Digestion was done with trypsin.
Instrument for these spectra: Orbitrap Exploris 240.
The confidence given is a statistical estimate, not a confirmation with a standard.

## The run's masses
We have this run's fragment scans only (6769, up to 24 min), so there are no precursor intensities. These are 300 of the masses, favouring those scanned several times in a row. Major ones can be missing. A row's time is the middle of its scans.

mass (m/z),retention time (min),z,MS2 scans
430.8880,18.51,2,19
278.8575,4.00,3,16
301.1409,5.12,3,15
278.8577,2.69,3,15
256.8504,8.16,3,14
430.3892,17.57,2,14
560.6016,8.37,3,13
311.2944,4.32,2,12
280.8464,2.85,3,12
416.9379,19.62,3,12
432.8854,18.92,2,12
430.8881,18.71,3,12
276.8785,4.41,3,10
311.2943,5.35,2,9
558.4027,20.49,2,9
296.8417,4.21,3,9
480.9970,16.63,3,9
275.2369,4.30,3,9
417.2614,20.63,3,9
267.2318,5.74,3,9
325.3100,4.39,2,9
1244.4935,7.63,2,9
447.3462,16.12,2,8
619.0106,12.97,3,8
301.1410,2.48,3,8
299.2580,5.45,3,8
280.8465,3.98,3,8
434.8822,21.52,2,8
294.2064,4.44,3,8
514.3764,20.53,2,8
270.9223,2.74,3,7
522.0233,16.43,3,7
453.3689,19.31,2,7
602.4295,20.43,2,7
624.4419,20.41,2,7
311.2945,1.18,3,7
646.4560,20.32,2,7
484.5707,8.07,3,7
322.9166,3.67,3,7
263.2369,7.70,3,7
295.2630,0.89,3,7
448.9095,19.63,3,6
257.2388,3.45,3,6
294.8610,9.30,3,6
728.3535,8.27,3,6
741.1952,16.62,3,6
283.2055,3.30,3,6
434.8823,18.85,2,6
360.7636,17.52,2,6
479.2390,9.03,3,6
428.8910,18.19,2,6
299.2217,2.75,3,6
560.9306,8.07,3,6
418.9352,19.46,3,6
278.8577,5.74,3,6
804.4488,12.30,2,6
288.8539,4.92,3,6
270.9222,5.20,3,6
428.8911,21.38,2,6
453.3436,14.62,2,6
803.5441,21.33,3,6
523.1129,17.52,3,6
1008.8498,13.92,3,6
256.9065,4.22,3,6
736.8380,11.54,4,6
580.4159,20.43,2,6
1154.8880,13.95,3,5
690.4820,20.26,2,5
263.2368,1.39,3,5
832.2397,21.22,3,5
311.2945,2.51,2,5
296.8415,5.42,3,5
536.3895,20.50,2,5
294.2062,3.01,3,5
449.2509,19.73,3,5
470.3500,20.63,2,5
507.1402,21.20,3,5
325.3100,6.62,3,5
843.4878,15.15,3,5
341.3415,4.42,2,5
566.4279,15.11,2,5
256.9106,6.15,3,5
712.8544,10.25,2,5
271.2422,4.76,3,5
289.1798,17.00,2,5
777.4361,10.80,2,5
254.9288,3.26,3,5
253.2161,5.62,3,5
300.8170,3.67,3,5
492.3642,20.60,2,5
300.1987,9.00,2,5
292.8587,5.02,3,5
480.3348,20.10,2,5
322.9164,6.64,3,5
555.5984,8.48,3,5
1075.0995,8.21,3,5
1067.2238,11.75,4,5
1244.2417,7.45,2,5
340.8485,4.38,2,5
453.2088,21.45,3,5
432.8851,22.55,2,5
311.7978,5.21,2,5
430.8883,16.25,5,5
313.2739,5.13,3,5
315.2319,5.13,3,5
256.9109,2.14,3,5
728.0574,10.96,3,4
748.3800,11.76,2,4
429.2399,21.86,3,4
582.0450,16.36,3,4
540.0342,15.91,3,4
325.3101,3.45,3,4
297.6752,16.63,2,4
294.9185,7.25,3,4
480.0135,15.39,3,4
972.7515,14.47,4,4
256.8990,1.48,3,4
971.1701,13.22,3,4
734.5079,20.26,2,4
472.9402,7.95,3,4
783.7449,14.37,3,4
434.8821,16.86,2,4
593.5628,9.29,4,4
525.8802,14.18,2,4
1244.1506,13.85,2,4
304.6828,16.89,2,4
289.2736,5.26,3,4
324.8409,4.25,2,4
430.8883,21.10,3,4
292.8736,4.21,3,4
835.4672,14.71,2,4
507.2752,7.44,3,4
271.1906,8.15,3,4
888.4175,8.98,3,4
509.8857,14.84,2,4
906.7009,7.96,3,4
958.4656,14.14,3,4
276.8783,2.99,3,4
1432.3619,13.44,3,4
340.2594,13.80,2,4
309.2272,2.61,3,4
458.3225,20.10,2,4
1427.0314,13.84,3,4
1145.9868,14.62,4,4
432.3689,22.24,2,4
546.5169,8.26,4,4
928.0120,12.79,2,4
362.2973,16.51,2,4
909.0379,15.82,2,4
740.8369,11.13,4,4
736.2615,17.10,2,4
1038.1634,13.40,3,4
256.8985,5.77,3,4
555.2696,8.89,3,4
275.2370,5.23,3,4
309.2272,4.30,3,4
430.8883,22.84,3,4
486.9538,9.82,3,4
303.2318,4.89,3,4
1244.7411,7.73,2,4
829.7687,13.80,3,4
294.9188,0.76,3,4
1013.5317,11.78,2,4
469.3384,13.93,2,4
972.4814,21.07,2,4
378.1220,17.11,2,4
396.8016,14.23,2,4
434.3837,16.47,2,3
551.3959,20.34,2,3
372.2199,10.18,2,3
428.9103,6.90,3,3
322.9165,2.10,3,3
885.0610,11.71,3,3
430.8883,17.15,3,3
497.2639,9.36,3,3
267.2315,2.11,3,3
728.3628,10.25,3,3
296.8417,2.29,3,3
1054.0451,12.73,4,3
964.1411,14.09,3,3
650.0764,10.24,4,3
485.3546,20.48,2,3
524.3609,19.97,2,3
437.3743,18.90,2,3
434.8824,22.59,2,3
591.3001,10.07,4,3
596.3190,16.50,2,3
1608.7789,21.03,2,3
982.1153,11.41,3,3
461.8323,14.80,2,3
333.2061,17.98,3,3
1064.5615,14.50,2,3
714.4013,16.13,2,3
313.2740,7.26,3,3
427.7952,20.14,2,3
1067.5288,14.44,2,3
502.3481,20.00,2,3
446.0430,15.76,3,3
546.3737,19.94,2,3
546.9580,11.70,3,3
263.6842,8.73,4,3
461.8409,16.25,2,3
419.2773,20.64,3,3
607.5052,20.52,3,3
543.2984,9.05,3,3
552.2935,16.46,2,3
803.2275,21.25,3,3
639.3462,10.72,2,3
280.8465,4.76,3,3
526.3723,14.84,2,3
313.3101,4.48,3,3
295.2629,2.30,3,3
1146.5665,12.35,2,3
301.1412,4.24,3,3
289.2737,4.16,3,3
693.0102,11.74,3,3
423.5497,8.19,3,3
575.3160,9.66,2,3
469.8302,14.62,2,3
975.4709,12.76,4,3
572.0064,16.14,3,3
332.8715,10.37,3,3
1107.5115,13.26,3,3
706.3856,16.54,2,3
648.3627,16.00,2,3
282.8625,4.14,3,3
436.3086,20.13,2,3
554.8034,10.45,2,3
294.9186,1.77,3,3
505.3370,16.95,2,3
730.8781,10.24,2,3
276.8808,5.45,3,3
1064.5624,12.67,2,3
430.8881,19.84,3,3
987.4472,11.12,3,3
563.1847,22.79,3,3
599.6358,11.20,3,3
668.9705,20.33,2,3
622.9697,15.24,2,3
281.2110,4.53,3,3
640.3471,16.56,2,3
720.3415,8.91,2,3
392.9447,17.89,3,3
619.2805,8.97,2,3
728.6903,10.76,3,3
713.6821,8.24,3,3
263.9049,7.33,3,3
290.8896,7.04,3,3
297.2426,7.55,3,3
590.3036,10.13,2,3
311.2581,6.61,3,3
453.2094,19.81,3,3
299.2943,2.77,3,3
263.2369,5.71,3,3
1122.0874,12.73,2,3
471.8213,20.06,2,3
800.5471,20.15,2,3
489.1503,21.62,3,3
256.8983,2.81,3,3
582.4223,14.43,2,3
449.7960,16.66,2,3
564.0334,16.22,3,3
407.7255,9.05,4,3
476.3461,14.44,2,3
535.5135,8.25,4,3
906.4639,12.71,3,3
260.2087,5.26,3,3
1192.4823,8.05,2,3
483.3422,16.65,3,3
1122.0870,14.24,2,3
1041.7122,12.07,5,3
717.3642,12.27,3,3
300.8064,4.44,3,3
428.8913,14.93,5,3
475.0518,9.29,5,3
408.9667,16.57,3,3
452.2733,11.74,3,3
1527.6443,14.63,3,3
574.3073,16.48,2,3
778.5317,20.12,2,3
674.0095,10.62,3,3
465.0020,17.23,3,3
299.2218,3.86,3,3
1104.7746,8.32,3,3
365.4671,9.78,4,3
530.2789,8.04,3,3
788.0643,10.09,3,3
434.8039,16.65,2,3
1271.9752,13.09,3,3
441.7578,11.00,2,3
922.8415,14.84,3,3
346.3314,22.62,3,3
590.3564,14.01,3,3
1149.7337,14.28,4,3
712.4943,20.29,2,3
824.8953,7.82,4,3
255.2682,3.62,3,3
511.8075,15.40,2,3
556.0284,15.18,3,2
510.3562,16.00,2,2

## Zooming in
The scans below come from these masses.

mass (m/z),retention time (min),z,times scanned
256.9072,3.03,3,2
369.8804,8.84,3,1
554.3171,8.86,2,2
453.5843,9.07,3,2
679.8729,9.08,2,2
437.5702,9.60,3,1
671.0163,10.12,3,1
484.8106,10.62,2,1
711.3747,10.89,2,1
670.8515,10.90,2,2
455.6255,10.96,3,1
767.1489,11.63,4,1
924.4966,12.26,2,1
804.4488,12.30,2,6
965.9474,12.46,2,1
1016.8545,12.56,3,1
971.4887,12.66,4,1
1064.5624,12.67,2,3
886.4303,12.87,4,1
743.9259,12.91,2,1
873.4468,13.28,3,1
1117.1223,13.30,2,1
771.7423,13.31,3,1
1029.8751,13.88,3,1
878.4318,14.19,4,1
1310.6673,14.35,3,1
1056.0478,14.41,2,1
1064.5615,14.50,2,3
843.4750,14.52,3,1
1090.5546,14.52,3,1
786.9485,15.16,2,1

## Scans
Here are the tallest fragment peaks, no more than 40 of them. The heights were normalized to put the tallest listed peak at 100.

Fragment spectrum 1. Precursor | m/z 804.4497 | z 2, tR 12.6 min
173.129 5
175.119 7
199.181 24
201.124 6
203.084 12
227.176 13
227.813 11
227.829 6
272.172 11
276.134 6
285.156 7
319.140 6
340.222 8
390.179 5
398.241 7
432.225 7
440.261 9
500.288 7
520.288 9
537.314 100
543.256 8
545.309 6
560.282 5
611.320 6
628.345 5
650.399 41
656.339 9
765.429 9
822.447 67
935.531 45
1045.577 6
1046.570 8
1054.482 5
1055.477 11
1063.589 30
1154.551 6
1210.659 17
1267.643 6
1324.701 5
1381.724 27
Assignments:
| m/z | ion |
|---|---|
| 175.119 | y1+ |
| 272.172 | y2+ |
| 440.261 | y4+ |
| 537.314 | y5+ |
| 650.399 | y6+ |
| 765.429 | y7+ |
| 822.447 | y8+ |
| 935.531 | y9+ |
| 1063.589 | y10+ |
| 1210.659 | y11+ |
| 1324.701 | y12+ |
| 1381.724 | y13+ |
| 227.176 | b2+ |
| 398.241 | b4+ |
| 545.309 | b5+ |
| 520.288 | y5-NH3+ |
| 1045.577 | y10-H2O+ |
| 1046.570 | y10-NH3+ |
| 656.339 | b6-NH3+ |
| 199.181 | a2+ |
| 276.134 | internal FQ |
| 285.156 | internal LGN |
| 319.140 | internal GNF |
| 390.179 | internal NFQ |
| 432.225 | internal LGNF |
Matches: {"LLGNFQLGDIPPAPR": 0.99}

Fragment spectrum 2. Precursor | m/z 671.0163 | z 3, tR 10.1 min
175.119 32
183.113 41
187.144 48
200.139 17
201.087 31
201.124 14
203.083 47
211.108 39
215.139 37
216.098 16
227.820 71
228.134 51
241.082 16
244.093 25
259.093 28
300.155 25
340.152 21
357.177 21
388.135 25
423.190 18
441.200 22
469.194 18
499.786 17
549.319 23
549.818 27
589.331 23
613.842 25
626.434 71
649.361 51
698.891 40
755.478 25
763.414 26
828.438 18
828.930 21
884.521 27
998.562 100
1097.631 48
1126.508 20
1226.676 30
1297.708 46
Assignments:
| m/z | ion |
|---|---|
| 175.119 | y1+ |
| 626.434 | y5+ |
| 755.478 | y6+ |
| 884.521 | y7+ |
| 998.562 | y8+ |
| 499.786 | y8++ |
| 1097.631 | y9+ |
| 549.319 | y9++ |
| 1226.676 | y10+ |
| 613.842 | y10++ |
| 1297.708 | y11+ |
| 649.361 | y11++ |
| 698.891 | y12++ |
| 763.414 | y13++ |
| 228.134 | b2+ |
| 357.177 | b3+ |
| 211.108 | b2-NH3+ |
| 340.152 | b3-NH3+ |
| 469.194 | b4-NH3+ |
| 200.139 | a2+ |
| 201.087 | internal AE |
| 216.098 | internal NE-CO |
| 241.082 | internal EE-H2O |
| 244.093 | internal NE |
| 259.093 | internal EE |
| 300.155 | internal EVA |
| 388.135 | internal EEE |
| 549.818 | y9++ isotope |
Matches: {"LNEEEVAEVNEEPKLIR": 0.99}

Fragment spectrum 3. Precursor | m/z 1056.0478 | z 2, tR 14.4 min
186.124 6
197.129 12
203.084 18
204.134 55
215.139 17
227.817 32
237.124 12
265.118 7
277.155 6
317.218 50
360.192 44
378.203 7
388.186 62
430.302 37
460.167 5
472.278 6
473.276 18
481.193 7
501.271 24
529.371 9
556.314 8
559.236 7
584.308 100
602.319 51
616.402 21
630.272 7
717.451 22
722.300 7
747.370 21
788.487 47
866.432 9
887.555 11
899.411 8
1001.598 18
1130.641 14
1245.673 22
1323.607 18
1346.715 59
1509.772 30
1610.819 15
Assignments:
| m/z | ion |
|---|---|
| 204.134 | y2+ |
| 317.218 | y3+ |
| 430.302 | y4+ |
| 529.371 | y5+ |
| 616.402 | y6+ |
| 717.451 | y7+ |
| 788.487 | y8+ |
| 887.555 | y9+ |
| 1001.598 | y10+ |
| 1130.641 | y11+ |
| 1245.673 | y12+ |
| 1346.715 | y13+ |
| 1509.772 | y14+ |
| 1610.819 | y15+ |
| 388.186 | b3+ |
| 501.271 | b4+ |
| 602.319 | b5+ |
| 866.432 | b7+ |
| 1323.607 | b11+ |
| 186.124 | y2-H2O+ |
| 584.308 | b5-H2O+ |
| 747.370 | b6-H2O+ |
| 197.129 | a2+ |
| 360.192 | a3+ |
| 473.276 | a4+ |
| 215.139 | internal LT |
| 237.124 | internal TY-CO |
| 265.118 | internal TY |
| 277.155 | internal LY |
| 378.203 | internal YLT |
| 460.167 | internal TDEN |
| 481.193 | internal TYTD |
Matches: {"(-17.03)-QLYLTYTDENVATSVILGK": 0.99}

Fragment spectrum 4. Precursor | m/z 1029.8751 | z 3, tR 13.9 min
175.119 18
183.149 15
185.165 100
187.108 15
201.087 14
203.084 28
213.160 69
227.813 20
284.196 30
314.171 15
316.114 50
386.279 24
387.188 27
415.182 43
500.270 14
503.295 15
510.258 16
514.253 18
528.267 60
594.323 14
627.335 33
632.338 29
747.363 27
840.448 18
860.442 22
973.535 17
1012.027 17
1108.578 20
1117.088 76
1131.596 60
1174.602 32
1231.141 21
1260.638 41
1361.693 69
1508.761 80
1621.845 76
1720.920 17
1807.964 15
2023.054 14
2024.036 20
Assignments:
| m/z | ion |
|---|---|
| 175.119 | y1+ |
| 503.295 | y4+ |
| 632.338 | y5+ |
| 747.363 | y6+ |
| 860.442 | y7+ |
| 973.535 | y8+ |
| 1131.596 | y10+ |
| 1260.638 | y11+ |
| 1361.693 | y12+ |
| 1508.761 | y13+ |
| 1621.845 | y14+ |
| 1720.920 | y15+ |
| 1807.964 | y16+ |
| 2023.054 | y18+ |
| 1012.027 | y18++ |
| 1117.088 | y20++ |
| 1174.602 | y21++ |
| 1231.141 | y22++ |
| 213.160 | b2+ |
| 284.196 | b3+ |
| 528.267 | b5+ |
| 627.335 | b6+ |
| 1108.578 | y20-NH3++ |
| 510.258 | b5-H2O+ |
| 185.165 | a2+ |
| 500.270 | a5+ |
| 187.108 | internal SV |
| 201.087 | internal AE |
| 314.171 | internal IAE |
| 316.114 | internal AED |
| 387.188 | internal EEK |
| 415.182 | internal AEDV |
Matches: {"VIAEDVIDPITNSVLFTEGTLIDEEKAR": 0.99}

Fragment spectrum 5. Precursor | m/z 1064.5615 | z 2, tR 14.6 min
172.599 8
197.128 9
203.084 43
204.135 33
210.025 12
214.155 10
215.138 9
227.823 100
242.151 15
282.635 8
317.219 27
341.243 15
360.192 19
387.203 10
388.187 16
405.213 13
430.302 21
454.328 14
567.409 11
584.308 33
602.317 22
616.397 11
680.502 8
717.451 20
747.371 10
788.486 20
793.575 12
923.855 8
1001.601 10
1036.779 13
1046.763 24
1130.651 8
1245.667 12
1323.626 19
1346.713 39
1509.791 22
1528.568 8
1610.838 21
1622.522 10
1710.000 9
Compared with scan 3, the neutral mass is about 17.03 Da heavier. The peaks in common include scan 3's y7+, y8+, y10+, y11+, y12+, y13+, y14+ and y15+. Moved by the same mass: that scan's b3+ to 405.213.
Assignments:
| m/z | ion |
|---|---|
| 204.135 | y2+ |
| 317.219 | y3+ |
| 430.302 | y4+ |
| 616.397 | y6+ |
| 717.451 | y7+ |
| 788.486 | y8+ |
| 1001.601 | y10+ |
| 1130.651 | y11+ |
| 1245.667 | y12+ |
| 1346.713 | y13+ |
| 1509.791 | y14+ |
| 1610.838 | y15+ |
| 242.151 | b2+ |
| 405.213 | b3+ |
| 387.203 | b3-H2O+ |
| 388.187 | b3-NH3+ |
| 602.317 | b5-NH3+ |
| 1323.626 | b11-NH3+ |
| 214.155 | a2+ |
| 197.128 | internal LT-H2O |
| 215.138 | internal LT |
Matches: {"QLYLTYTDENVATSVILGK": 0.99}

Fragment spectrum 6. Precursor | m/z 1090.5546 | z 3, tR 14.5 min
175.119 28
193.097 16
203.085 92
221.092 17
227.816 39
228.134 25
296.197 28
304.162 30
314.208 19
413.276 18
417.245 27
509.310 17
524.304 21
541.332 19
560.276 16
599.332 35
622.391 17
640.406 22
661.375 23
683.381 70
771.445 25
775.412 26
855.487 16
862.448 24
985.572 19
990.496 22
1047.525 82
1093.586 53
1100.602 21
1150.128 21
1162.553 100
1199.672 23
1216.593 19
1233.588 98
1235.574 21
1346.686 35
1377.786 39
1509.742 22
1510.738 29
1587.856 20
Assignments:
| m/z | ion |
|---|---|
| 175.119 | y1+ |
| 304.162 | y2+ |
| 417.245 | y3+ |
| 661.375 | y5+ |
| 775.412 | y6+ |
| 862.448 | y7+ |
| 990.496 | y8+ |
| 1047.525 | y9+ |
| 1162.553 | y10+ |
| 1233.588 | y11+ |
| 1346.686 | y12+ |
| 1509.742 | y13+ |
| 314.208 | b3+ |
| 413.276 | b4+ |
| 541.332 | b5+ |
| 640.406 | b6+ |
| 771.445 | b7+ |
| 985.572 | b9+ |
| 1100.602 | b10+ |
| 296.197 | b3-H2O+ |
| 524.304 | b5-NH3+ |
| 622.391 | b6-H2O+ |
| 228.134 | internal VQ |
| 1510.738 | y13+ isotope |
Matches: {"ITVVQVMTLDPYIASEYLAN(+0.98)GQSNMLIER": 0.50, "ITVVQVMTLDPYIASEYLAN(+0.98)GQSNMLLER": 0.50}

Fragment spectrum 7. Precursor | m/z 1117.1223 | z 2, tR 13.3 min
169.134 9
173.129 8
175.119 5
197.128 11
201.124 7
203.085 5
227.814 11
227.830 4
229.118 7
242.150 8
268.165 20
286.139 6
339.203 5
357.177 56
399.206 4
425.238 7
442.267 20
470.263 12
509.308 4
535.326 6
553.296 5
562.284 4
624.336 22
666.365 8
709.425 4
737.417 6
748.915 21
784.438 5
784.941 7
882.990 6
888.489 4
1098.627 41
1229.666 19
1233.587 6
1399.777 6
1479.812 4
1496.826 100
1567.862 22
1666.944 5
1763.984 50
Assignments:
| m/z | ion |
|---|---|
| 175.119 | y1+ |
| 888.489 | y8+ |
| 1098.627 | y10+ |
| 1229.666 | y11+ |
| 1399.777 | y13+ |
| 1496.826 | y14+ |
| 748.915 | y14++ |
| 1567.862 | y15+ |
| 784.438 | y15++ |
| 1666.944 | y16+ |
| 1763.984 | y17+ |
| 242.150 | b3+ |
| 357.177 | b4+ |
| 470.263 | b5+ |
| 737.417 | b8+ |
| 1479.812 | y14-NH3+ |
| 442.267 | a5+ |
| 709.425 | a8+ |
| 169.134 | internal PV-CO |
| 197.128 | internal PV |
| 201.124 | internal ID-CO |
| 229.118 | internal ID |
| 268.165 | internal PVA |
| 286.139 | internal GID |
| 339.203 | internal APGI |
| 399.206 | internal PGIM |
| 425.238 | internal DIPV |
| 535.326 | internal PVAPGI |
| 784.941 | y15++ isotope |
Matches: {"AGIDIPVAPGIMPITNASNLIR": 0.99}

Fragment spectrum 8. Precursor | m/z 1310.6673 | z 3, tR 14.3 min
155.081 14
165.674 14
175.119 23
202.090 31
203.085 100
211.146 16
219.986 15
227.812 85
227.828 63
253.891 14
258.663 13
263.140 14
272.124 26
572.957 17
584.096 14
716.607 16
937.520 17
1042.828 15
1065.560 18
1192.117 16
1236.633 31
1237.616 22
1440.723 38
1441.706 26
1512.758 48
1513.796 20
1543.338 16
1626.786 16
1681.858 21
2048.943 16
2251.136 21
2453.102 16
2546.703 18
Assignments:
| m/z | ion |
|---|---|
| 175.119 | y1+ |
| 1065.560 | y9+ |
| 1236.633 | y11+ |
| 1440.723 | y13+ |
| 1626.786 | y15+ |
| 272.124 | b3+ |
| 1681.858 | b16+ |
Matches: {"AAEITAQIDGFQTHVVPIIADIDAGFGNEEATYLLAR": 0.60}

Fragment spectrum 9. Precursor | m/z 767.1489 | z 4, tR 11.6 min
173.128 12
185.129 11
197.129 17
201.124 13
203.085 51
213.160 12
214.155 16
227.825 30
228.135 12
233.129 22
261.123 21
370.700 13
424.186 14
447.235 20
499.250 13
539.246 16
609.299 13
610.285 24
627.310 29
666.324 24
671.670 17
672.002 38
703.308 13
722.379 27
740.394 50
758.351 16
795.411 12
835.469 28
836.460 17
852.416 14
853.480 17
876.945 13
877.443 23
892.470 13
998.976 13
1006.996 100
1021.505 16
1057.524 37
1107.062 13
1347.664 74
Assignments:
| m/z | ion |
|---|---|
| 447.235 | y3+ |
| 892.470 | y7+ |
| 1021.505 | y8+ |
| 1347.664 | y11+ |
| 795.411 | y13++ |
| 876.945 | y14++ |
| 1006.996 | y16++ |
| 671.670 | y16+++ |
| 1057.524 | y17++ |
| 1107.062 | y18++ |
| 627.310 | b7+ |
| 740.394 | b8+ |
| 853.480 | b9+ |
| 539.246 | b6-NH3+ |
| 609.299 | b7-H2O+ |
| 610.285 | b7-NH3+ |
| 722.379 | b8-H2O+ |
| 835.469 | b9-H2O+ |
| 836.460 | b9-NH3+ |
| 214.155 | a2+ |
| 173.128 | internal VT-CO |
| 185.129 | internal AL |
| 201.124 | internal VT |
| 213.160 | internal LV |
| 233.129 | internal PY-CO |
| 261.123 | internal PY |
| 424.186 | internal PYY |
| 666.324 | internal PYYNK |
| 672.002 | y16+++ isotope |
| 877.443 | y14++ isotope |
Matches: {"QLGADAALLVTPYYNKPTQEGLFQHYK": 0.90}

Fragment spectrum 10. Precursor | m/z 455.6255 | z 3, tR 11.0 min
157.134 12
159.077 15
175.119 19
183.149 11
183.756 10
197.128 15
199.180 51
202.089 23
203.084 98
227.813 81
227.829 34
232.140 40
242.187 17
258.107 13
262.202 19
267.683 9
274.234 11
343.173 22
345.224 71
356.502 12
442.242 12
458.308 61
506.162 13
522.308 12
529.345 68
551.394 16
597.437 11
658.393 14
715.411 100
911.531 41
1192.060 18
Assignments:
| m/z | ion |
|---|---|
| 175.119 | y1+ |
| 232.140 | y2+ |
| 345.224 | y3+ |
| 458.308 | y4+ |
| 529.345 | y5+ |
| 658.393 | y6+ |
| 715.411 | y7+ |
| 911.531 | y9+ |
| 551.394 | b5+ |
| 267.683 | b5-NH3++ |
| 199.180 | a2+ |
| 197.128 | internal VP |
| 242.187 | internal LK |
| 258.107 | internal GEA |
Matches: {"LLKVPVGEALIGR": 0.99}

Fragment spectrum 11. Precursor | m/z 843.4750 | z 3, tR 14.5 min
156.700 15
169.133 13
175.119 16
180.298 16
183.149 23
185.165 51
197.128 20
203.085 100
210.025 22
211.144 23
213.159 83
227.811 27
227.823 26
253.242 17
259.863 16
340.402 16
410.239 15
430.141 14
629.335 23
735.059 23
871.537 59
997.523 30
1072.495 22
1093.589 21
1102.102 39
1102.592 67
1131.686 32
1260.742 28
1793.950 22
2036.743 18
Assignments:
| m/z | ion |
|---|---|
| 175.119 | y1+ |
| 871.537 | y8+ |
| 1131.686 | y10+ |
| 1260.742 | y11+ |
| 1793.950 | y16+ |
| 1102.102 | y20++ |
| 735.059 | y20+++ |
| 213.159 | b2+ |
| 1093.589 | y20-NH3++ |
| 185.165 | a2+ |
| 410.239 | internal PLAQ |
Matches: {"VLIPLAQGFEEAEFIGIADVLKR": 0.90}

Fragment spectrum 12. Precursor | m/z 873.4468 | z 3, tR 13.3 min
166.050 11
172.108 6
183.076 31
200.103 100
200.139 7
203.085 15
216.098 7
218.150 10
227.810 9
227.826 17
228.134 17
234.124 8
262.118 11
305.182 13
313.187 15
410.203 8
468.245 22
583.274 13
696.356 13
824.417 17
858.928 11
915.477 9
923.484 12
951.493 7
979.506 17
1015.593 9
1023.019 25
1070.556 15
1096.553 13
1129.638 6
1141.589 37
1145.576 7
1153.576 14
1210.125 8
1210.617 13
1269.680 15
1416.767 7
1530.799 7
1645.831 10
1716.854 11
Assignments:
| m/z | ion |
|---|---|
| 218.150 | y2+ |
| 305.182 | y3+ |
| 468.245 | y4+ |
| 583.274 | y5+ |
| 696.356 | y6+ |
| 824.417 | y7+ |
| 923.484 | y8+ |
| 1070.556 | y9+ |
| 1141.589 | y10+ |
| 1269.680 | y11+ |
| 1530.799 | y13+ |
| 1645.831 | y14+ |
| 1716.854 | y15+ |
| 858.928 | y15++ |
| 915.477 | y16++ |
| 979.506 | y18++ |
| 1023.019 | y19++ |
| 1096.553 | y20++ |
| 1153.576 | y21++ |
| 1210.125 | y22++ |
| 200.103 | b2+ |
| 313.187 | b3+ |
| 200.139 | y2-H2O+ |
| 183.076 | b2-NH3+ |
| 410.203 | b4-NH3+ |
| 172.108 | a2+ |
| 216.098 | internal SGA |
| 228.134 | internal LN |
| 234.124 | internal NF-CO |
| 262.118 | internal NF |
| 1210.617 | y22++ isotope |
Matches: {"AQLNFSGAIADNFKAFVQLDYSAK": 0.99}

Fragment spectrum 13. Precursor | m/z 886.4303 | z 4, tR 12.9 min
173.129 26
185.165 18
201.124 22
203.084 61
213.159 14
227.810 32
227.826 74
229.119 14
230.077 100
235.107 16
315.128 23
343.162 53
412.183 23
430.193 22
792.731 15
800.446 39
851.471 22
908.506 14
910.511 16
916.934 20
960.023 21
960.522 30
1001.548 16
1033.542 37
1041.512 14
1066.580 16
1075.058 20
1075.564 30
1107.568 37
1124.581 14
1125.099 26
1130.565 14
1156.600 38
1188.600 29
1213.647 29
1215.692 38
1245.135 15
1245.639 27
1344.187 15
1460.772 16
Assignments:
| m/z | ion |
|---|---|
| 800.446 | y14++ |
| 960.023 | y17++ |
| 1033.542 | y18++ |
| 1188.600 | y20++ |
| 792.731 | y20+++ |
| 1245.135 | y21++ |
| 230.077 | b2+ |
| 343.162 | b3+ |
| 430.193 | b4+ |
| 201.124 | y2-NH3+ |
| 1001.548 | y18-CH4SO++ |
| 412.183 | b4-H2O+ |
| 315.128 | internal AEN |
| 960.522 | y17++ isotope |
| 1245.639 | y21++ isotope |
Matches: {"NDLSYAENFLYM(+15.99)M(+15.99)FATPADRDYKVNPILAK": 0.90}

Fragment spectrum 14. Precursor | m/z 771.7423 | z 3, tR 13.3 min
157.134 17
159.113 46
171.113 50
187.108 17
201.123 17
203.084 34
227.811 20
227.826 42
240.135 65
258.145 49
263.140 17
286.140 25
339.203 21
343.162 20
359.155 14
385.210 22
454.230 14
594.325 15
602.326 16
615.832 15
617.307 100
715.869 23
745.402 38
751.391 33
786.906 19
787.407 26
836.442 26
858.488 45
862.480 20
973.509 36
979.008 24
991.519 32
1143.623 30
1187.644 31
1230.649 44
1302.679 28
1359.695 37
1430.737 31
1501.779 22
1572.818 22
Assignments:
| m/z | ion |
|---|---|
| 617.307 | y6+ |
| 745.402 | y7+ |
| 858.488 | y8+ |
| 973.509 | y9+ |
| 1143.623 | y11+ |
| 1230.649 | y12+ |
| 615.832 | y12++ |
| 1359.695 | y13+ |
| 1430.737 | y14+ |
| 715.869 | y14++ |
| 1501.779 | y15+ |
| 751.391 | y15++ |
| 1572.818 | y16+ |
| 786.906 | y16++ |
| 836.442 | y17++ |
| 979.008 | y20++ |
| 171.113 | b2+ |
| 258.145 | b3+ |
| 240.135 | b3-H2O+ |
| 339.203 | b4-H2O+ |
| 159.113 | internal SV-CO |
| 187.108 | internal SV |
| 201.123 | internal LS |
| 203.084 | internal AM |
| 286.140 | internal GDI |
| 343.162 | internal AAAE |
| 359.155 | internal SVGD |
| 385.210 | internal VGDI |
| 787.407 | y16++ isotope |
Matches: {"GLSVGDIVAAAESGLDIKPGNAMK": 0.99}

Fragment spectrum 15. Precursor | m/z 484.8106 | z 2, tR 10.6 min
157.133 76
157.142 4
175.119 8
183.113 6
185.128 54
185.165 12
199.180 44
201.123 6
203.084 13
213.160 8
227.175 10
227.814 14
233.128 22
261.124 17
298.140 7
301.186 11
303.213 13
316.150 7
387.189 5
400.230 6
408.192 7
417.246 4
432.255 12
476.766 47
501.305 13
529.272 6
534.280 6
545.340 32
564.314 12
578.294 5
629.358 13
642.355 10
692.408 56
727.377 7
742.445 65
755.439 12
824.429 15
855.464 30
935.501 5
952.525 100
Assignments:
| m/z | ion |
|---|---|
| 301.186 | y3+ |
| 501.305 | y5+ |
| 629.358 | y6+ |
| 742.445 | y7+ |
| 227.175 | b2+ |
| 199.180 | a2+ |
Matches: {"LILQSLGPK": 0.98}
Probably mixed in: IALSDPYFIERK (3+), giving b2+ 185.128, y2+ 303.213, y3+ 432.255, y4+ 545.340, y5+ 692.408, y7+ 952.525

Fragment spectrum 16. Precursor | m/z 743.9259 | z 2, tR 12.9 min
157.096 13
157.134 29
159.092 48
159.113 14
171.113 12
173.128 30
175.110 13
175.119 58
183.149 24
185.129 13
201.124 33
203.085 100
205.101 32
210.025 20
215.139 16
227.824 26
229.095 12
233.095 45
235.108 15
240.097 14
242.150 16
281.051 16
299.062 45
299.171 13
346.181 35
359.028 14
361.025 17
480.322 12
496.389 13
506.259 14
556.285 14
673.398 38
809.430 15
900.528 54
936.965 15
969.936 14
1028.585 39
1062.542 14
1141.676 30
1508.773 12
Assignments:
| m/z | ion |
|---|---|
| 175.119 | y1+ |
| 673.398 | y6+ |
| 900.528 | y8+ |
| 1028.585 | y9+ |
| 1141.676 | y10+ |
| 233.095 | b2+ |
| 346.181 | b3+ |
| 205.101 | a2+ |
| 299.171 | internal NIA |
Matches: {"TMLLQNIAQSIVR": 0.99}

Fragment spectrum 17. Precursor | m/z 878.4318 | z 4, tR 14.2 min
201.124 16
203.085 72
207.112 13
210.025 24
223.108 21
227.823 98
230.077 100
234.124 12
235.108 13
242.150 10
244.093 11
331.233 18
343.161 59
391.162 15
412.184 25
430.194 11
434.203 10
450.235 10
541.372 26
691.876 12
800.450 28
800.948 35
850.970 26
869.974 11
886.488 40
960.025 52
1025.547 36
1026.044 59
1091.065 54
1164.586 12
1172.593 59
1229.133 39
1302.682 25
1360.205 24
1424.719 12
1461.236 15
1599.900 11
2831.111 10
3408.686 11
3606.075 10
Against scan 13, this peptide measures about 31.99 Da lighter. Shared peaks include scan 13's b2+, b3+, b4+, y14++ and y17++. Shifted by that mass, divided by the ion's charge: that scan's y20++ to 1172.593, y21++ to 1229.133.
Assignments:
| m/z | ion |
|---|---|
| 331.233 | y3+ |
| 541.372 | y5+ |
| 1599.900 | y14+ |
| 800.450 | y14++ |
| 850.970 | y15++ |
| 886.488 | y16++ |
| 960.025 | y17++ |
| 1025.547 | y18++ |
| 1091.065 | y19++ |
| 1172.593 | y20++ |
| 1229.133 | y21++ |
| 1302.682 | y22++ |
| 230.077 | b2+ |
| 343.161 | b3+ |
| 430.194 | b4+ |
| 201.124 | y2-NH3+ |
| 412.184 | b4-H2O+ |
| 207.112 | internal YA-CO |
| 235.108 | internal YA |
| 244.093 | internal EN |
| 391.162 | internal ENF |
| 800.948 | y14++ isotope |
| 1026.044 | y18++ isotope |
Matches: {"NDLSYAENFLYMMFATPADRDYKVNPILAK": 0.90}

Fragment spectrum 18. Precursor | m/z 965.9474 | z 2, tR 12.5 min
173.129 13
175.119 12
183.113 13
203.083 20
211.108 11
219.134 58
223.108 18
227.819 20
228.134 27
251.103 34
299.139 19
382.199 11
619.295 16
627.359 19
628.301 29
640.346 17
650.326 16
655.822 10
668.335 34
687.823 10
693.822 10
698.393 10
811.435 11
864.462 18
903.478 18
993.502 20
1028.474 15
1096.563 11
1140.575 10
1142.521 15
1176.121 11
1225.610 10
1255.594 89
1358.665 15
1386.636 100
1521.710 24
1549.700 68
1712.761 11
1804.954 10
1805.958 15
Assignments:
| m/z | ion |
|---|---|
| 219.134 | y2+ |
| 382.199 | y3+ |
| 228.134 | b2+ |
| 668.335 | b6+ |
| 864.462 | b8+ |
| 993.502 | b9+ |
| 1140.575 | b10+ |
| 1255.594 | b11+ |
| 628.301 | b11++ |
| 1386.636 | b12+ |
| 693.822 | b12++ |
| 1549.700 | b13+ |
| 1712.761 | b14+ |
| 211.108 | b2-NH3+ |
| 650.326 | b6-H2O+ |
| 619.295 | b11-H2O++ |
| 640.346 | a6+ |
| 1521.710 | a13+ |
| 223.108 | internal YS-CO |
| 251.103 | internal YS |
Matches: {"LNTTTHPVEFDMYYSL": 0.99}

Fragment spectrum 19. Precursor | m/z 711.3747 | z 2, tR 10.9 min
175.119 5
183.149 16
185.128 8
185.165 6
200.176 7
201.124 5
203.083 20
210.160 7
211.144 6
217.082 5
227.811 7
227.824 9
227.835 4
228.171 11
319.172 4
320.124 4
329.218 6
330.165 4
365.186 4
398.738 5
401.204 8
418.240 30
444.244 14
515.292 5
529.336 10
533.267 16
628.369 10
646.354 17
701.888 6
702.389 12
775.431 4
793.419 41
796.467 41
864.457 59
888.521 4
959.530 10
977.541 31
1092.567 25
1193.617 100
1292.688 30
Assignments:
| m/z | ion |
|---|---|
| 175.119 | y1+ |
| 515.292 | y5+ |
| 628.369 | y6+ |
| 796.467 | y8+ |
| 398.738 | y8++ |
| 959.530 | y9+ |
Matches: {"IGEYYPALGPSVR": 0.90}

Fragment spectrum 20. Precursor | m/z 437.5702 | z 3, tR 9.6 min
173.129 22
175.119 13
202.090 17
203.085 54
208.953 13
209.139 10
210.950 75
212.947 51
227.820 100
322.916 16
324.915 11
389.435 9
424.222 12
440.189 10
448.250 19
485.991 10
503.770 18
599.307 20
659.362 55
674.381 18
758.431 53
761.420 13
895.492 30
Assignments:
| m/z | ion |
|---|---|
| 175.119 | y1+ |
| 659.362 | y5+ |
| 758.431 | y6+ |
| 895.492 | y7+ |
| 448.250 | y7++ |
| 599.307 | y10++ |
| 503.770 | y8-NH3++ |
| 173.129 | a2+ |
| 440.189 | internal SSQH |
Matches: {"ISSQHVANWLR": 0.99}

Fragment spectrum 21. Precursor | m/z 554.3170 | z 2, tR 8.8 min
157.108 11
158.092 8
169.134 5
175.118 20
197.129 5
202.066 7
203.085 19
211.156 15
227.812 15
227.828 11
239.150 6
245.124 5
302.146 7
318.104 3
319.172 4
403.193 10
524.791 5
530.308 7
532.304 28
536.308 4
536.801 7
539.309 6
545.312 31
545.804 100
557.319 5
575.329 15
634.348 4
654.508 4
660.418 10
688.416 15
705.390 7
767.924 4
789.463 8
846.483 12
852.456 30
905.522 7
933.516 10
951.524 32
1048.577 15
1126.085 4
Assignments:
| m/z | ion |
|---|---|
| 175.118 | y1+ |
| 319.172 | y3+ |
| 634.348 | y6+ |
| 705.390 | y7+ |
| 852.456 | y8+ |
| 951.524 | y9+ |
| 575.329 | b5+ |
| 688.416 | b6+ |
| 789.463 | b7+ |
| 846.483 | b8+ |
| 933.516 | b9+ |
| 157.108 | y1-H2O+ |
| 158.092 | y1-NH3+ |
| 245.124 | y2-NH3+ |
| 302.146 | y3-NH3+ |
| 403.193 | y4-NH3+ |
| 239.150 | b2-NH3+ |
| 557.319 | b5-H2O+ |
| 660.418 | a6+ |
| 905.522 | a9+ |
| 545.312 | parent-H2O++ |
| 545.804 | parent-NH3++ |
Matches: {"RVFATITGSR": 0.99}

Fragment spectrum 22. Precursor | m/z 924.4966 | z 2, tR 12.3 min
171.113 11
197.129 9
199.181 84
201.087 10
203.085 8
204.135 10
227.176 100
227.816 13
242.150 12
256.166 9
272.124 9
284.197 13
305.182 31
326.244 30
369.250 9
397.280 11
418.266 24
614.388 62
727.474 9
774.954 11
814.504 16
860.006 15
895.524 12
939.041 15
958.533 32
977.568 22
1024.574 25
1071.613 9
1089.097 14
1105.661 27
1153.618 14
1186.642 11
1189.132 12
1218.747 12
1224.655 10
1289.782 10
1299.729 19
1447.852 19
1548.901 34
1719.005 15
Assignments:
| m/z | ion |
|---|---|
| 958.533 | y9+ |
| 1071.613 | y10+ |
| 1186.642 | y11+ |
| 1299.729 | y12+ |
| 203.085 | b2-H2O+ |
Matches: {"YGTQVLDLPVLASNTTR": 0.90}

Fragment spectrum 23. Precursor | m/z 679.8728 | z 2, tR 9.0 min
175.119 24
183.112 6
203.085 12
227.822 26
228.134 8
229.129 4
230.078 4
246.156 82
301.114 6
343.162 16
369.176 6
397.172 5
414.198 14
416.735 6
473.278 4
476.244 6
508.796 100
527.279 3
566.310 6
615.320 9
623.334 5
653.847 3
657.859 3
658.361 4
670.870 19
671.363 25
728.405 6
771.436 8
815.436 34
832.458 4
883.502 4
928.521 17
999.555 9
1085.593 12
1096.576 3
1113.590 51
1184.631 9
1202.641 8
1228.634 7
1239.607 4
Assignments:
| m/z | ion |
|---|---|
| 175.119 | y1+ |
| 246.156 | y2+ |
| 476.244 | y4+ |
| 832.458 | y7+ |
| 416.735 | y7++ |
| 473.278 | y8++ |
| 508.796 | y9++ |
| 566.310 | y10++ |
| 623.334 | y11++ |
| 228.134 | b2+ |
| 343.162 | b3+ |
| 414.198 | b4+ |
| 527.279 | b5+ |
| 883.502 | b8+ |
| 1113.590 | b10+ |
| 1184.631 | b11+ |
| 229.129 | y2-NH3+ |
| 615.320 | y5-NH3+ |
| 728.405 | y6-NH3+ |
| 815.436 | y7-NH3+ |
| 928.521 | y8-NH3+ |
| 999.555 | y9-NH3+ |
| 1228.634 | y11-NH3+ |
| 397.172 | b4-NH3+ |
| 1085.593 | a10+ |
| 670.870 | parent-H2O++ |
| 671.363 | parent-NH3++ |
| 230.078 | internal ND |
| 301.114 | internal NDA |
Matches: {"LNDALSLRTEAR": 0.99}

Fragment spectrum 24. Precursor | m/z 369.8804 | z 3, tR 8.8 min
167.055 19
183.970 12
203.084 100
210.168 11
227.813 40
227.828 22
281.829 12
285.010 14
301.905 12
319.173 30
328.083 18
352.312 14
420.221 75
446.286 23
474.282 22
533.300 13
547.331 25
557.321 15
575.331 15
Assignments:
| m/z | ion |
|---|---|
| 319.173 | y3+ |
| 420.221 | y4+ |
| 533.300 | y5+ |
| 474.282 | b4+ |
| 575.331 | b5+ |
| 557.321 | b5-H2O+ |
| 446.286 | a4+ |
Matches: {"RVFATITGSR": 0.90}

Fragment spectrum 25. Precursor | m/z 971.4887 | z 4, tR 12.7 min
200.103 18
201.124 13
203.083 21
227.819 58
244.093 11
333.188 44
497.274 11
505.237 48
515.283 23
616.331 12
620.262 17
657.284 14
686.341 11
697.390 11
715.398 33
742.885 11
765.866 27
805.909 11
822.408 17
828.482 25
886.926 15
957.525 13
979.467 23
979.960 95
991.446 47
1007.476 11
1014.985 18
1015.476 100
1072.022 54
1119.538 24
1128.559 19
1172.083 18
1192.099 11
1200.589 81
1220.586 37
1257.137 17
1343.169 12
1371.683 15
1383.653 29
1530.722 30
Assignments:
| m/z | ion |
|---|---|
| 333.188 | y3+ |
| 505.237 | y5+ |
| 979.467 | y18++ |
| 1014.985 | y19++ |
| 515.283 | b5+ |
| 616.331 | b6+ |
| 715.398 | b7+ |
| 828.482 | b8+ |
| 957.525 | b9+ |
| 1371.683 | b13+ |
| 686.341 | b13++ |
| 742.885 | b14++ |
| 497.274 | b5-H2O+ |
| 697.390 | b7-H2O+ |
| 805.909 | b16-H2O++ |
Matches: {"DKATVTVIEDQGNLGSLLAGEEIFYTNGSKLNGDTGR": 0.90}

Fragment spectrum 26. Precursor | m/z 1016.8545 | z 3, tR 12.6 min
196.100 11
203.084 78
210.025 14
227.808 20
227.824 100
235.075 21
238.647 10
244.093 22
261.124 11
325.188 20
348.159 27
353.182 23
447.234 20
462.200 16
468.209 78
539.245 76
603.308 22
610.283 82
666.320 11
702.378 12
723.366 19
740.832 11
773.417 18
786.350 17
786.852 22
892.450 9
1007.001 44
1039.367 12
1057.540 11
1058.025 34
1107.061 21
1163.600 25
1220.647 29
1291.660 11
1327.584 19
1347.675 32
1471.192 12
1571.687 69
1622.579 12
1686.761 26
Compared with scan 9, this peptide measures about 17.02 Da lighter. The peaks in common include that scan's y3+, y11+, y16++, y17++ and y18++. Shifted by that mass: that scan's b7+ to 610.283, b8+ to 723.366.
Assignments:
| m/z | ion |
|---|---|
| 447.234 | y3+ |
| 1347.675 | y11+ |
| 1007.001 | y16++ |
| 1057.540 | y17++ |
| 1107.061 | y18++ |
| 1163.600 | y19++ |
| 353.182 | b4+ |
| 468.209 | b5+ |
| 539.245 | b6+ |
| 610.283 | b7+ |
| 723.366 | b8+ |
| 325.188 | a4+ |
| 244.093 | internal GAD |
Matches: {"(-17.03)-QLGADAALLVTPYYNKPTQEGLFQHYK": 0.90}

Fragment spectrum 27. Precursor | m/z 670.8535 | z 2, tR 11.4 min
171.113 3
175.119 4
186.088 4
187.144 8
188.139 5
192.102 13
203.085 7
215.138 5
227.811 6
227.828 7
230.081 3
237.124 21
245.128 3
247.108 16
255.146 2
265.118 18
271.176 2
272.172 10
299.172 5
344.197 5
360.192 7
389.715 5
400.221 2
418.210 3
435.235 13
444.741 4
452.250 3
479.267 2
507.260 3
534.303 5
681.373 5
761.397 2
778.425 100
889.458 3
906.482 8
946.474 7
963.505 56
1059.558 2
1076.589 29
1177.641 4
Assignments:
| m/z | ion |
|---|---|
| 175.119 | y1+ |
| 272.172 | y2+ |
| 435.235 | y3+ |
| 534.303 | y4+ |
| 681.373 | y5+ |
| 778.425 | y6+ |
| 389.715 | y6++ |
| 963.505 | y8+ |
| 1076.589 | y9+ |
| 1177.641 | y10+ |
| 265.118 | b2+ |
| 255.146 | y2-NH3+ |
| 418.210 | y3-NH3+ |
| 761.397 | y6-NH3+ |
| 946.474 | y8-NH3+ |
| 1059.558 | y9-NH3+ |
| 247.108 | b2-H2O+ |
| 360.192 | b3-H2O+ |
| 237.124 | a2+ |
| 171.113 | internal IG |
| 186.088 | internal GQ |
| 187.144 | internal TI-CO |
| 215.138 | internal TI |
| 245.128 | internal PF |
| 299.172 | internal IGQ |
| 344.197 | internal PFV |
| 400.221 | internal TIGQ |
| 507.260 | internal PFVY |
Matches: {"YTIGQPFVYPR": 0.99}

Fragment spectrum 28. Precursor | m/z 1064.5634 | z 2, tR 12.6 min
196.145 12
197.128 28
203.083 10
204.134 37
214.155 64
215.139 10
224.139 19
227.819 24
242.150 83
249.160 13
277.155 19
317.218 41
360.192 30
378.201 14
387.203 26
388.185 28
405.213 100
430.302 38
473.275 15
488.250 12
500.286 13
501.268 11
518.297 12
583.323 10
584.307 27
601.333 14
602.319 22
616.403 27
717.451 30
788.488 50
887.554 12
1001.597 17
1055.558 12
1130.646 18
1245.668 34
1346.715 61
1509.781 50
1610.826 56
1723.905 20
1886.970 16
Same precursor as scan 5, but 2 min earlier. Shared peaks include that scan's y7+, y8+, y10+, y11+, y12+, y13+, y14+ and y15+.
Assignments:
| m/z | ion |
|---|---|
| 204.134 | y2+ |
| 317.218 | y3+ |
| 430.302 | y4+ |
| 616.403 | y6+ |
| 717.451 | y7+ |
| 788.488 | y8+ |
| 887.554 | y9+ |
| 1001.597 | y10+ |
| 1130.646 | y11+ |
| 1245.668 | y12+ |
| 1346.715 | y13+ |
| 1509.781 | y14+ |
| 1610.826 | y15+ |
| 1723.905 | y16+ |
| 1886.970 | y17+ |
| 242.150 | b2+ |
| 405.213 | b3+ |
| 518.297 | b4+ |
| 224.139 | b2-H2O+ |
| 387.203 | b3-H2O+ |
| 388.185 | b3-NH3+ |
| 500.286 | b4-H2O+ |
| 501.268 | b4-NH3+ |
| 601.333 | b5-H2O+ |
| 602.319 | b5-NH3+ |
| 214.155 | a2+ |
| 1055.558 | parent-H2O++ |
| 197.128 | internal LT-H2O |
| 215.139 | internal LT |
| 249.160 | internal LY-CO |
| 277.155 | internal LY |
| 360.192 | internal YLT-H2O |
| 378.201 | internal YLT |
Matches: {"QLYLTYTDENVATSVILGK": 0.99}

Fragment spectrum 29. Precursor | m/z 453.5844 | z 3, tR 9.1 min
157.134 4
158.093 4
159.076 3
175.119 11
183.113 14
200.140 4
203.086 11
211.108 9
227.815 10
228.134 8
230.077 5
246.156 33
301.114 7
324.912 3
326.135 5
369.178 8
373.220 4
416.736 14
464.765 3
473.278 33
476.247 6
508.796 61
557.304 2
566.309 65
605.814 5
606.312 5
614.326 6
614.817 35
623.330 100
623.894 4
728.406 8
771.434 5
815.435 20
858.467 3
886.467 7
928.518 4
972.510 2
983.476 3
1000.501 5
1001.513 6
The same neutral mass as scan 23, at another charge and at about the same time. Shared peaks include that scan's y1+, y2+, y4+, y7++, y8++, y9++, y10++ and y11++.
Assignments:
| m/z | ion |
|---|---|
| 175.119 | y1+ |
| 246.156 | y2+ |
| 476.247 | y4+ |
| 373.220 | y6++ |
| 416.736 | y7++ |
| 473.278 | y8++ |
| 508.796 | y9++ |
| 566.309 | y10++ |
| 623.330 | y11++ |
| 228.134 | b2+ |
| 557.304 | b10++ |
| 158.093 | y1-NH3+ |
| 728.406 | y6-NH3+ |
| 815.435 | y7-NH3+ |
| 928.518 | y8-NH3+ |
| 464.765 | y8-NH3++ |
| 614.817 | y11-NH3++ |
| 211.108 | b2-NH3+ |
| 326.135 | b3-NH3+ |
| 200.140 | a2+ |
| 230.077 | internal ND |
| 301.114 | internal NDA |
Matches: {"LNDALSLRTEAR": 0.99}

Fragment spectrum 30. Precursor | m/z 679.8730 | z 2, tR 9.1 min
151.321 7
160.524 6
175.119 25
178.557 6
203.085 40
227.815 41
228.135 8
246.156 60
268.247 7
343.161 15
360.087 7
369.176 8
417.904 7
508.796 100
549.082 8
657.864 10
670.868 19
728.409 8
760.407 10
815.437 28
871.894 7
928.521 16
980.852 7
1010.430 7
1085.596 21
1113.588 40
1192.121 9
The same neutral mass as scan 29, in a different charge state and at about the same time. Shared peaks include scan 29's b2+, y1+, y2+ and y9++.
Assignments:
| m/z | ion |
|---|---|
| 175.119 | y1+ |
| 246.156 | y2+ |
| 508.796 | y9++ |
| 228.135 | b2+ |
| 343.161 | b3+ |
| 1113.588 | b10+ |
| 728.409 | y6-NH3+ |
| 815.437 | y7-NH3+ |
| 928.521 | y8-NH3+ |
| 1085.596 | a10+ |
| 670.868 | parent-H2O++ |
Matches: {"LNDALSLRTEAR": 0.90}

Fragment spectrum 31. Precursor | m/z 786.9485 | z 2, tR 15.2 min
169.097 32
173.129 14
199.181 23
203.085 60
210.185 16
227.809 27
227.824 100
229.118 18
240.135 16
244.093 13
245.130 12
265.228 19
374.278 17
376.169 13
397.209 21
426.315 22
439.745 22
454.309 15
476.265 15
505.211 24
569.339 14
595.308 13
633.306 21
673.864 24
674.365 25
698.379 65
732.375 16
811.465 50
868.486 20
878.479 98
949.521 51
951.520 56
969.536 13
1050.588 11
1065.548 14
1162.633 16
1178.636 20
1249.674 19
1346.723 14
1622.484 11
Assignments:
| m/z | ion |
|---|---|
| 595.308 | y5+ |
| 1065.548 | y9+ |
| 1178.636 | y10+ |
| 1249.674 | y11+ |
| 1346.723 | y12+ |
| 673.864 | y12++ |
| 199.181 | a2+ |
| 674.365 | y12++ isotope |
Matches: {"LIPALDELIATFEK": 0.90}

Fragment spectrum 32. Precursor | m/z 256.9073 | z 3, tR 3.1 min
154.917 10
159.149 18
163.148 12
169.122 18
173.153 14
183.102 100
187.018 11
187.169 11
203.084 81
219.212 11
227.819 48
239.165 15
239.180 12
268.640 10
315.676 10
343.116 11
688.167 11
Assignments: no ion series assigned
Matches: unassigned

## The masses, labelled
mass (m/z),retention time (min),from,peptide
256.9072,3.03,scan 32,unassigned
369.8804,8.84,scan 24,RVFATITGSR
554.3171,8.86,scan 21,RVFATITGSR
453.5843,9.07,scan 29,LNDALSLRTEAR
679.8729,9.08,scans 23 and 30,LNDALSLRTEAR
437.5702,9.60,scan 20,ISSQHVANWLR
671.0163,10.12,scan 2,LNEEEVAEVNEEPKLIR
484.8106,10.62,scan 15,LILQSLGPK
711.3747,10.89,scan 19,IGEYYPALGPSVR
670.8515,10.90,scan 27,YTIGQPFVYPR
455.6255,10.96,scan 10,LLKVPVGEALIGR
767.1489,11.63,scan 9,QLGADAALLVTPYYNKPTQEGLFQHYK
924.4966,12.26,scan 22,YGTQVLDLPVLASNTTR
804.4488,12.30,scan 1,LLGNFQLGDIPPAPR
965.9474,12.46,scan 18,LNTTTHPVEFDMYYSL
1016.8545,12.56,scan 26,(-17.03)-QLGADAALLVTPYYNKPTQEGLFQHYK
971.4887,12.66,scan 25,DKATVTVIEDQGNLGSLLAGEEIFYTNGSKLNGDTGR
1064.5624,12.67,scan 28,QLYLTYTDENVATSVILGK
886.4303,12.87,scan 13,NDLSYAENFLYM(+15.99)M(+15.99)FATPADRDYKVNPILAK
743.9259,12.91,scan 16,TMLLQNIAQSIVR
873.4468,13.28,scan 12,AQLNFSGAIADNFKAFVQLDYSAK
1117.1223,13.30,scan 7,AGIDIPVAPGIMPITNASNLIR
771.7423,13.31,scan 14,GLSVGDIVAAAESGLDIKPGNAMK
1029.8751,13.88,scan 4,VIAEDVIDPITNSVLFTEGTLIDEEKAR
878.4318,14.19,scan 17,NDLSYAENFLYMMFATPADRDYKVNPILAK
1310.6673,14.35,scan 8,AAEITAQIDGFQTHVVPIIADIDAGFGNEEATYLLAR (uncertain)
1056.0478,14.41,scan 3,(-17.03)-QLYLTYTDENVATSVILGK
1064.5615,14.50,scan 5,QLYLTYTDENVATSVILGK
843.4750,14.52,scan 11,VLIPLAQGFEEAEFIGIADVLKR
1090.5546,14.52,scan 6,ITVVQVMTLDPYIASEYLAN(+0.98)GQSNMLIER (I or L uncertain)
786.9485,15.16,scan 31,LIPALDELIATFEK